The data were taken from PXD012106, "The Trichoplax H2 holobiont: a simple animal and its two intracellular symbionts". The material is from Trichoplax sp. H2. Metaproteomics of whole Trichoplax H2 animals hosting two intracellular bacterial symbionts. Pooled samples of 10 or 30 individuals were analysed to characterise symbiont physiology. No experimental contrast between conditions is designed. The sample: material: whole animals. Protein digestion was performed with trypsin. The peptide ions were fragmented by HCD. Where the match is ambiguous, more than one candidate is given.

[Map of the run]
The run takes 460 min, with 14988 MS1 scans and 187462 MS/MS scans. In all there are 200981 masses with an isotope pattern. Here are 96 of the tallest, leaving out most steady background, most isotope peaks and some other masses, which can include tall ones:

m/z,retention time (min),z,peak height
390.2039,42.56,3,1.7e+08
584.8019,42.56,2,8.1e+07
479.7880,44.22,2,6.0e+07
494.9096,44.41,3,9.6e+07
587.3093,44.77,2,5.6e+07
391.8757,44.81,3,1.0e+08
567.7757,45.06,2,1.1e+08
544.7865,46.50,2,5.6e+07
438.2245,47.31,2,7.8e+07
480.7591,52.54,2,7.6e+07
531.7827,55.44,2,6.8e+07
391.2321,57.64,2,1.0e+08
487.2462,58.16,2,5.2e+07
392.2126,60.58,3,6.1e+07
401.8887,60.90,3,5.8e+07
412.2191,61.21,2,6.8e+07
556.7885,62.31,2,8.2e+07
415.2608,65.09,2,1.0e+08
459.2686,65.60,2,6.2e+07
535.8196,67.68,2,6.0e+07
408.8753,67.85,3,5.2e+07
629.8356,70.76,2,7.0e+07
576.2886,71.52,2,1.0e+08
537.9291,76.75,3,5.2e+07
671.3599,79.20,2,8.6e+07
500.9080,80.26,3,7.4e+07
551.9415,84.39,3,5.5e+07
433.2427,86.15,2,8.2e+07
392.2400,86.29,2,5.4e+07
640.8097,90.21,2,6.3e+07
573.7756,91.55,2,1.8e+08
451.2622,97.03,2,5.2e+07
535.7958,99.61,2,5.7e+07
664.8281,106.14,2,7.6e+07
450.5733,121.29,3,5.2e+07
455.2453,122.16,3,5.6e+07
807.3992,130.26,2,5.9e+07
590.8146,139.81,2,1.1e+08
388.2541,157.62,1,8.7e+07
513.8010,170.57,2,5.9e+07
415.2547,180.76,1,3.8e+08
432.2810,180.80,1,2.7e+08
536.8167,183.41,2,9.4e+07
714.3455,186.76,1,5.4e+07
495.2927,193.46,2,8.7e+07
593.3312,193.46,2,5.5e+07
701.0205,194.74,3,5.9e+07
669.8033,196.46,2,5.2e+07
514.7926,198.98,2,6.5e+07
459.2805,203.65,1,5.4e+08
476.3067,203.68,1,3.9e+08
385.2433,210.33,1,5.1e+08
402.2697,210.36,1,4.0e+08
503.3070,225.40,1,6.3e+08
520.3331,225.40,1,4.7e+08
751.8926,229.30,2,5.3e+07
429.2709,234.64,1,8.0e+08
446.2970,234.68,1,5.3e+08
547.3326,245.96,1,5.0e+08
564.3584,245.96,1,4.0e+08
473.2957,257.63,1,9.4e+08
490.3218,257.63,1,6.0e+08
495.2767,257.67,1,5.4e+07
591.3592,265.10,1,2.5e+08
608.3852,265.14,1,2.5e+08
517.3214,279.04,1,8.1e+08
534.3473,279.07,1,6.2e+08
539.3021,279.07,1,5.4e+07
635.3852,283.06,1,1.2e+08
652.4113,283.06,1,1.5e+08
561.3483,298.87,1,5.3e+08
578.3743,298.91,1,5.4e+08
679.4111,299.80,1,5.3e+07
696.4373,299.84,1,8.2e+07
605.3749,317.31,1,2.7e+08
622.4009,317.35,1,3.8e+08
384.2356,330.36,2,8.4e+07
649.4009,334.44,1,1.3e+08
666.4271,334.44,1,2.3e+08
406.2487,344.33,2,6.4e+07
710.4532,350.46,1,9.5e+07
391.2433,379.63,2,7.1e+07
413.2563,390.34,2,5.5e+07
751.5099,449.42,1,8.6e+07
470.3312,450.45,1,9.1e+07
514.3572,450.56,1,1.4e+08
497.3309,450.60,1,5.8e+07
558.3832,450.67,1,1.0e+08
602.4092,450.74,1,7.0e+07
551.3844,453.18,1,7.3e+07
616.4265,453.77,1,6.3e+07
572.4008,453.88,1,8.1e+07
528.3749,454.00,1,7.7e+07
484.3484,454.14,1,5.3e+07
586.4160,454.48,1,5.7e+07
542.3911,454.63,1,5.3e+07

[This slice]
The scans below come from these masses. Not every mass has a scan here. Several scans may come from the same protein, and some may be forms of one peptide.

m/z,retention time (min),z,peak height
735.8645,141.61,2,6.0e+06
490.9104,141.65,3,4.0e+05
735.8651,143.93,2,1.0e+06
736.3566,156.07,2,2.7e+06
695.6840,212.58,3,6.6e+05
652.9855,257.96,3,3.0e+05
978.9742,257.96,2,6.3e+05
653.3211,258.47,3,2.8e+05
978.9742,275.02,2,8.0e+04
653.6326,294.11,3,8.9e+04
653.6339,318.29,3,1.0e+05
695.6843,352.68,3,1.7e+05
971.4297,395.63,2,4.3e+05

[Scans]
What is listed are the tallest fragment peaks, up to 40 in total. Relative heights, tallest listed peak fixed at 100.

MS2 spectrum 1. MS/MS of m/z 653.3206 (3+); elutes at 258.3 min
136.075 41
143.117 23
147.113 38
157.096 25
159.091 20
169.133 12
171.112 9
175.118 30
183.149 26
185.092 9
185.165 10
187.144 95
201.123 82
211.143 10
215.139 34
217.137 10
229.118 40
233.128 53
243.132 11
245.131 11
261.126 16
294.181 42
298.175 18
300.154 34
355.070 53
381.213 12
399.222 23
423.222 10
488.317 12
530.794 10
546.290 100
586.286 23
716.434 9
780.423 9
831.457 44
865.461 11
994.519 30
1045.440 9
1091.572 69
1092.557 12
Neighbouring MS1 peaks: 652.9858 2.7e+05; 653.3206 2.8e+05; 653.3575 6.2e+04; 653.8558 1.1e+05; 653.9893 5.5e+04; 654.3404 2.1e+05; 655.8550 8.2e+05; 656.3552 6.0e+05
Fragment annotation:
136.075	Y immonium
147.113	y1
157.096	a2
185.092	b2
294.181	y2
298.175	b3
300.154	GLE internal
381.213	b4-H2O
399.222	b4
423.222	y3
586.286	y4
1045.440	y8
Likeliest peptide: SPITITGLEDNTEYEFK isolated at M+1 (near certain)
Protein: Uncharacterized protein (TRIADDRAFT_63461, B3RIV0, Trichoplax adhaerens)

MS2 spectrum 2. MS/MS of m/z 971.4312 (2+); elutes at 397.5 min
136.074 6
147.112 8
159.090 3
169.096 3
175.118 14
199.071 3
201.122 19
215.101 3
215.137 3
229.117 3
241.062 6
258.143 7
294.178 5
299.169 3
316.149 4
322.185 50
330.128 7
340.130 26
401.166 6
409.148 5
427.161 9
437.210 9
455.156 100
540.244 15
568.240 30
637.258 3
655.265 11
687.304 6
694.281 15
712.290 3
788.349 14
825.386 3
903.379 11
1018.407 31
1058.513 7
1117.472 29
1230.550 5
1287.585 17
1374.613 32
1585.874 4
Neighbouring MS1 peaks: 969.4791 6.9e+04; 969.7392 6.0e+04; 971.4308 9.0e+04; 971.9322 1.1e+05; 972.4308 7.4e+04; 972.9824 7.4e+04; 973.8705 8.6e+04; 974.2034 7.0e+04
Fragment annotation:
136.074	Y immonium
175.118	y1
201.122	IS internal
215.101	VD internal
229.117	DI internal
241.062	b2
258.143	ISG internal
316.149	DIS internal
322.185	y2
330.128	VDD internal
340.130	b3
427.161	a4
437.210	y3
455.156	b4
540.244	a5
568.240	b5
637.258	b6-H2O
655.265	b6
687.304	y5
694.281	b7-H2O
712.290	b7
788.349	y6
825.386	b8
903.379	y7
1018.407	y8
1117.472	y9
1230.550	y10
1287.585	y11
1374.613	y12
Likeliest peptide: C[Pyro-carbamidomethyl]PVDISGLVDDTSYDFR (likely)
Protein: Uncharacterized protein (TRIADDRAFT_63461, B3RIV0, Trichoplax adhaerens), if the peptide is right

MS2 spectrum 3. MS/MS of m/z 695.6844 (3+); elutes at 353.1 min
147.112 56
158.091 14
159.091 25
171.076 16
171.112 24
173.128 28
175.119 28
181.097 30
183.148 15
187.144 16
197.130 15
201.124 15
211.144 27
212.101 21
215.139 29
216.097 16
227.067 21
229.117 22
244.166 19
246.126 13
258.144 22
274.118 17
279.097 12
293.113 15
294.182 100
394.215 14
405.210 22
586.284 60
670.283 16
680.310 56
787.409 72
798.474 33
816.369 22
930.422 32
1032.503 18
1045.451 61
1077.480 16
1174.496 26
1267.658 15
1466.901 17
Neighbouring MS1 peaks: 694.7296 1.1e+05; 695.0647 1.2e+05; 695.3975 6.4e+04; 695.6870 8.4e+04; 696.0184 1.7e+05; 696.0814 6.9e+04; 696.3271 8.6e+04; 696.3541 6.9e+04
Fragment annotation:
147.112	y1
294.182	y2
405.210	y3-H2O
586.284	y4
798.474	b8
816.369	y6
930.422	y7
1045.451	y8
1174.496	y9
Likeliest peptide: KSPITITGLEDNTEYEFK (very likely)
Protein: Uncharacterized protein (TRIADDRAFT_63461, B3RIV0, Trichoplax adhaerens)

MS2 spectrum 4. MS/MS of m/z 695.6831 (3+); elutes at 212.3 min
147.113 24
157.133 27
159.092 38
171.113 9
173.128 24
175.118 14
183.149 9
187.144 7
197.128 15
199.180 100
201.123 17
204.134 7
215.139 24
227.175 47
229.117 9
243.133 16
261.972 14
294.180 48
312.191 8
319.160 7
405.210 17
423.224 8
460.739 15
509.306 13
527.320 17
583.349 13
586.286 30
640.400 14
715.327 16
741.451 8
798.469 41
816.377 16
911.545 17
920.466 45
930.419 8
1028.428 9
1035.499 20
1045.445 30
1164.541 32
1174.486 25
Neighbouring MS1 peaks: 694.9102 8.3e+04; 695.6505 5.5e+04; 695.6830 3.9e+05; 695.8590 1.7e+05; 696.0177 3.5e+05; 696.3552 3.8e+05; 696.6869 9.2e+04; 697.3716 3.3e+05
Same precursor as scan 3, but 141 min earlier. Recurring here: that scan's b8, y1, y2, y4, y6, y7, y8 and y9.
Fragment annotation:
147.113	y1
171.113	GL internal
187.144	IT-CO internal
197.128	IT-H2O internal
215.139	IT internal
243.133	LE internal
294.180	y2
312.191	b6-NH3 2+
405.210	y3-H2O
423.224	y3
509.306	b5-H2O
527.320	b5
586.286	y4
640.400	b6
715.327	y5
741.451	b7
798.469	b8
816.377	y6
911.545	b9
930.419	y7
1028.428	y8-NH3
1045.445	y8
1174.486	y9
Likeliest peptide: KSPITITGLEDNTEYEFK (near certain)
Protein: Uncharacterized protein (TRIADDRAFT_63461, B3RIV0, Trichoplax adhaerens)
Apparently also in the isolation window: LLEDPVYEIDGK/2 at m/z 695.86, with y2 204.134, b2 227.175, y3 319.160, y8 920.466, y9 1035.499, y10 1164.541

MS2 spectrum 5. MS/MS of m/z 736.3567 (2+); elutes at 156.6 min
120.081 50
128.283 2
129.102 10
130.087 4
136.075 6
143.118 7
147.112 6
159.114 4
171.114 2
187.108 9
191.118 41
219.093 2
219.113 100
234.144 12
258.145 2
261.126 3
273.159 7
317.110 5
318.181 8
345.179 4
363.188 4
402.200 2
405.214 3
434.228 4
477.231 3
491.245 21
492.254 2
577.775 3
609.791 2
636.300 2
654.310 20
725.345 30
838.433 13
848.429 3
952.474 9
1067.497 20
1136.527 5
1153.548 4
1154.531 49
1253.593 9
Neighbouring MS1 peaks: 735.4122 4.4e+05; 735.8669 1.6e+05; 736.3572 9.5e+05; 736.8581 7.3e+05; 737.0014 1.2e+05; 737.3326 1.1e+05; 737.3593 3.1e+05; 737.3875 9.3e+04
Fragment annotation:
120.081	F immonium
129.102	y1-H2O
130.087	y1-NH3
136.075	Y immonium
143.118	AV-CO internal
147.112	y1
159.114	VS-CO internal
171.114	AV internal
187.108	VS internal
191.118	a2
219.113	b2
234.144	y2
258.145	AVS internal
317.110	SN[Deamidated]N internal
318.181	b3
345.179	y3-H2O
363.188	y3
405.214	b4
434.228	y4
491.245	y5
577.775	y11 2+
636.300	y6-H2O
654.310	y6
725.345	y7
838.433	y8
952.474	y9
1067.497	y10
1136.527	y11-H2O
1154.531	y11
1253.593	y12
Likeliest peptide: FAVSN[Deamidated]NIAYGAESK (very likely); else FAVSNN[Deamidated]IAYGAESK (long shot)
Protein: Uncharacterized protein (TRIADDRAFT_63461, B3RIV0, Trichoplax adhaerens)

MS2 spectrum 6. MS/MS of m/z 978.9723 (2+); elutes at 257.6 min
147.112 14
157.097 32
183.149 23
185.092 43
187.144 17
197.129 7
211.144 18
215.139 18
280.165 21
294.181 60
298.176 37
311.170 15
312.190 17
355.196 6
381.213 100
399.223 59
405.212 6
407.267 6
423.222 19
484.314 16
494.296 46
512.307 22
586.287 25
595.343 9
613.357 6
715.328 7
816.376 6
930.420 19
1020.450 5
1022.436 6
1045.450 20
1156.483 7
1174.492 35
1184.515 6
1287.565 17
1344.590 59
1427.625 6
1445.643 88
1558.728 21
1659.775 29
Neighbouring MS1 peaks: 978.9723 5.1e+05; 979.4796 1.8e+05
Relative to scan 4, the neutral mass is about 128.10 Da lighter. Recurring here: that scan's y2, y3, y4, y5, y6, y7, y8 and y9. Moved by the same mass: scan 4's b5 to 399.223 (b4 here), b6 to 512.307 (b5 here), b7 to 613.357 (b6 here).
Fragment annotation:
147.112	y1
157.097	a2
183.149	PI-CO internal
185.092	b2
187.144	IT-CO internal
197.129	IT-H2O internal
211.144	PI internal
215.139	IT internal
280.165	b3-H2O
294.181	y2
298.176	b3
312.190	PIT internal
381.213	b4-H2O
399.223	b4
405.212	y3-H2O
423.222	y3
484.314	a5
494.296	b5-H2O
512.307	b5
586.287	y4
595.343	b6-H2O
613.357	b6
715.328	y5
816.376	y6
930.420	y7
1045.450	y8
1156.483	y9-H2O
1174.492	y9
1287.565	y10
1344.590	y11
1427.625	y12-H2O
1445.643	y12
1558.728	y13
1659.775	y14
Likeliest peptide: SPITITGLEDNTEYEFK (near certain)
Protein: Uncharacterized protein (TRIADDRAFT_63461, B3RIV0, Trichoplax adhaerens)

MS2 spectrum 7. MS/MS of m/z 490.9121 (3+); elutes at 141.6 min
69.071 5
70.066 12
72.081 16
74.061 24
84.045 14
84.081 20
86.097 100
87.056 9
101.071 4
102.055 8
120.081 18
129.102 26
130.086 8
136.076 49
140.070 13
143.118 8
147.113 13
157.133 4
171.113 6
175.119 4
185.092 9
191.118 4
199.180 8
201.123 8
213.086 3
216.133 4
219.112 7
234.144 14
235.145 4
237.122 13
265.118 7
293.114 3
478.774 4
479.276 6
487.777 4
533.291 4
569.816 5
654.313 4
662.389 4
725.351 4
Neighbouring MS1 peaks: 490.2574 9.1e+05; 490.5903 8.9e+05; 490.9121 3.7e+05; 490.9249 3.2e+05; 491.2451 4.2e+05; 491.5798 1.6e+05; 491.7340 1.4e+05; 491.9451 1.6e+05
Against scan 5, the neutral mass is about 0.98 Da lighter. Shared peaks include that scan's b2, y1, y2, y6 and y7.
Fragment annotation:
72.081	V immonium
74.061	y1 2+
84.045	E-H2O immonium
84.081	K-NH3 immonium
86.097	L/I immonium
87.056	N immonium
102.055	E immonium
120.081	F immonium
129.102	y1-H2O
130.086	y1-NH3
136.076	Y immonium
143.118	AV-CO internal
147.113	y1
171.113	AV internal
191.118	a2
216.133	y2-H2O
219.112	b2
234.144	y2
237.122	y5-H2O 2+
654.313	y6
725.351	y7
Likeliest peptide: FAVSNNIAYGAESK (very likely)
Protein: Uncharacterized protein (TRIADDRAFT_63461, B3RIV0, Trichoplax adhaerens)

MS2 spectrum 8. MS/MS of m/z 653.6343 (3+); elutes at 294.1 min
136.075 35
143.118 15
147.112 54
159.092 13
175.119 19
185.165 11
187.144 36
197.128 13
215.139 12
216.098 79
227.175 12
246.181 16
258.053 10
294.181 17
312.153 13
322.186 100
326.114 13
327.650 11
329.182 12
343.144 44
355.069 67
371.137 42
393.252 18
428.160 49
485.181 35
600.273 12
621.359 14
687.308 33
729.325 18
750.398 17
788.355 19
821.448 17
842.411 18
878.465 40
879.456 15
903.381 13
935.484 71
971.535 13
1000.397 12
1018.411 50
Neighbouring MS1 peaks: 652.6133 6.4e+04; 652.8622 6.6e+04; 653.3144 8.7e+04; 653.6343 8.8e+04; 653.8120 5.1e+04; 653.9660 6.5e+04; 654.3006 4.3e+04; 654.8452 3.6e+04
Fragment annotation:
136.075	Y immonium
175.119	y1
312.153	PVD internal
322.186	y2
600.273	y4
687.308	y5
729.325	b7
788.355	y6
842.411	b8
903.381	y7
1000.397	y8-H2O
1018.411	y8
Likeliest peptide: C[Carbamidomethyl]PVDISGLVDDTSYDFR (near certain)
Protein: Uncharacterized protein (TRIADDRAFT_63461, B3RIV0, Trichoplax adhaerens)

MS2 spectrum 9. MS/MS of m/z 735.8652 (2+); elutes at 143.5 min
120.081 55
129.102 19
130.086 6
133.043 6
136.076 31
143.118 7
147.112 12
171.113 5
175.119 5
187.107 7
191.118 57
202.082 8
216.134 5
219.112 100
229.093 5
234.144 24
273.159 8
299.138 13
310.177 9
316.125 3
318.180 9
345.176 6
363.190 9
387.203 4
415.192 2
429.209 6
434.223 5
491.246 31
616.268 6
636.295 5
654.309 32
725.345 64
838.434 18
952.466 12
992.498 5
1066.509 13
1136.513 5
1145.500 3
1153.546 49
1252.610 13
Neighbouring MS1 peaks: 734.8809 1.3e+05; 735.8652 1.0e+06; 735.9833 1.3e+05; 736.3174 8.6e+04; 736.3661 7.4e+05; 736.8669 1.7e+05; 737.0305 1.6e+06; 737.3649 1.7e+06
The same neutral mass as scan 7, in a different charge state, but 2 min later. The peaks in common include scan 7's b2, y1, y2, y6 and y7.
Fragment annotation:
120.081	F immonium
129.102	y1-H2O
130.086	y1-NH3
136.076	Y immonium
143.118	AV-CO internal
147.112	y1
171.113	AV internal
187.107	VS internal
191.118	a2
202.082	SN internal
216.134	y2-H2O
219.112	b2
229.093	NN internal
234.144	y2
316.125	SNN internal
318.180	b3
345.176	y3-H2O
363.190	y3
387.203	b4-H2O
415.192	VSNN internal
429.209	SNNI internal
434.223	y4
491.246	y5
616.268	b6-NH3
636.295	y6-H2O
654.309	y6
725.345	y7
838.434	y8
952.466	y9
1066.509	y10
1136.513	y11-NH3
1153.546	y11
1252.610	y12
Likeliest peptide: FAVSNNIAYGAESK (near certain)
Protein: Uncharacterized protein (TRIADDRAFT_63461, B3RIV0, Trichoplax adhaerens)

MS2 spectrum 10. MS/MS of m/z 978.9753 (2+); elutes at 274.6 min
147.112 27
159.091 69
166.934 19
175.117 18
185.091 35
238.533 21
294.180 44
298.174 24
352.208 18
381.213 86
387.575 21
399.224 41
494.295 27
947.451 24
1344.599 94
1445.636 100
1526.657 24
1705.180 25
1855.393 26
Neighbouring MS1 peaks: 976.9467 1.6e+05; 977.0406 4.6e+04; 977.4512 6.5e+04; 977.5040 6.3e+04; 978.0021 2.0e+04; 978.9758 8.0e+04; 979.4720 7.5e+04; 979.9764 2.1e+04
The same precursor as scan 6, but 17 min later. Recurring here: scan 6's b2, b3, b4, y1, y2, y11 and y12.
Fragment annotation:
147.112	y1
185.091	b2
294.180	y2
298.174	b3
381.213	b4-H2O
399.224	b4
494.295	b5-H2O
1344.599	y11
1445.636	y12
Likeliest peptide: SPITITGLEDNTEYEFK (very likely)
Protein: Uncharacterized protein (TRIADDRAFT_63461, B3RIV0, Trichoplax adhaerens)

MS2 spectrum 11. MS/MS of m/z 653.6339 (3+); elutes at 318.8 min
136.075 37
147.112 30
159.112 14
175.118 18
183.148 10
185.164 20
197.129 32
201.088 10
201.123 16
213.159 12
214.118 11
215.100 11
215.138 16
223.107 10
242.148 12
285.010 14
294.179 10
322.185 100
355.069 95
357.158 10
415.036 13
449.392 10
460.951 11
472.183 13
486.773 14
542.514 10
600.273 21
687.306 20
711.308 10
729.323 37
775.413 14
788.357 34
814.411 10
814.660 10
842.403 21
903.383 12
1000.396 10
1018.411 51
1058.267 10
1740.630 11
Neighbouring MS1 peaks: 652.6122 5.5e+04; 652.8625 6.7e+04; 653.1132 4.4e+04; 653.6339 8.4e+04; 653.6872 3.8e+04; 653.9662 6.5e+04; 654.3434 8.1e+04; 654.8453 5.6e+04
Same precursor as scan 8, but 25 min later. Shared peaks include scan 8's b8, y1, y2, y4, y5, y6, y7 and y8.
Fragment annotation:
136.075	Y immonium
175.118	y1
185.164	LV-CO internal
197.129	PV internal
201.123	IS internal
213.159	LV internal
215.100	VD internal
322.185	y2
357.158	b3
472.183	b4
600.273	y4
687.306	y5
711.308	b7-H2O
729.323	b7
788.357	y6
814.411	a8
842.403	b8
903.383	y7
1000.396	y8-H2O
1018.411	y8
Likeliest peptide: C[Carbamidomethyl]PVDISGLVDDTSYDFR (near certain)
Protein: Uncharacterized protein (TRIADDRAFT_63461, B3RIV0, Trichoplax adhaerens)

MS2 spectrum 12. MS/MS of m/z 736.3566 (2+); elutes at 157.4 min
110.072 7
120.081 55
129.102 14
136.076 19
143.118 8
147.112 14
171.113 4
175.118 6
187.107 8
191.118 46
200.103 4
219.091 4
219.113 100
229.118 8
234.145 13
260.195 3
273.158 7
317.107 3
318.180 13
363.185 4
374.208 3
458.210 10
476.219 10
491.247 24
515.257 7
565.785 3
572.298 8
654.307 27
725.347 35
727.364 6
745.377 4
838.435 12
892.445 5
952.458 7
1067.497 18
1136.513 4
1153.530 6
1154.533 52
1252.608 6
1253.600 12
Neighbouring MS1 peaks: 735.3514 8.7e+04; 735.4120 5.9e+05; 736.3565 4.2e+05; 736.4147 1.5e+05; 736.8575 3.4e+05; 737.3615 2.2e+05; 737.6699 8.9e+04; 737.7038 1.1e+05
The same precursor as scan 5. The peaks in common include that scan's y5, y6, y7, y8, y9, y10, y11 and y12.
Fragment annotation:
120.081	F immonium
129.102	y1-H2O
136.076	Y immonium
143.118	AV-CO internal
147.112	y1
171.113	AV internal
187.107	VS internal
191.118	a2
219.113	b2
234.145	y2
317.107	SN[Deamidated]N internal
318.180	b3
363.185	y3
491.247	y5
654.307	y6
725.347	y7
727.364	p-H2O 2+
838.435	y8
952.458	y9
1067.497	y10
1136.513	y11-H2O
1154.533	y11
1253.600	y12
Likeliest peptide: FAVSN[Deamidated]NIAYGAESK (very likely); else FAVSNN[Deamidated]IAYGAESK (long shot)
Protein: Uncharacterized protein (TRIADDRAFT_63461, B3RIV0, Trichoplax adhaerens)

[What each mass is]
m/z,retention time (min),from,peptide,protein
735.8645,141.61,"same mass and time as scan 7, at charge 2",FAVSNNIAYGAESK,Uncharacterized protein (B3RIV0)
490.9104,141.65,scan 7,FAVSNNIAYGAESK,Uncharacterized protein (B3RIV0)
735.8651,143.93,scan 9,FAVSNNIAYGAESK,Uncharacterized protein (B3RIV0)
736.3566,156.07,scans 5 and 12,FAVSN[Deamidated]NIAYGAESK (site uncertain),Uncharacterized protein (B3RIV0)
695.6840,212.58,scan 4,KSPITITGLEDNTEYEFK,Uncharacterized protein (B3RIV0)
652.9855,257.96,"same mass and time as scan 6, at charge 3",SPITITGLEDNTEYEFK,Uncharacterized protein (B3RIV0)
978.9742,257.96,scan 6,SPITITGLEDNTEYEFK,Uncharacterized protein (B3RIV0)
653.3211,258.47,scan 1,SPITITGLEDNTEYEFK isolated at M+1,Uncharacterized protein (B3RIV0)
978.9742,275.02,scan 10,SPITITGLEDNTEYEFK,Uncharacterized protein (B3RIV0)
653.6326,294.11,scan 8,C[Carbamidomethyl]PVDISGLVDDTSYDFR,Uncharacterized protein (B3RIV0)
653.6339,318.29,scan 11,C[Carbamidomethyl]PVDISGLVDDTSYDFR,Uncharacterized protein (B3RIV0)
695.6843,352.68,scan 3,KSPITITGLEDNTEYEFK,Uncharacterized protein (B3RIV0)
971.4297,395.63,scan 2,C[Pyro-carbamidomethyl]PVDISGLVDDTSYDFR (uncertain),"Uncharacterized protein (B3RIV0), if the peptide is right"

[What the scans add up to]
- Scans 1, 3, 4, 5, 6, 7, 8, 9, 10, 11 and 12: 4 peptides of Uncharacterized protein (TRIADDRAFT_63461, B3RIV0, Trichoplax adhaerens). These scans cover residues 328-358 and 423-440 of its 718 residues. Scan 2 may belong here too.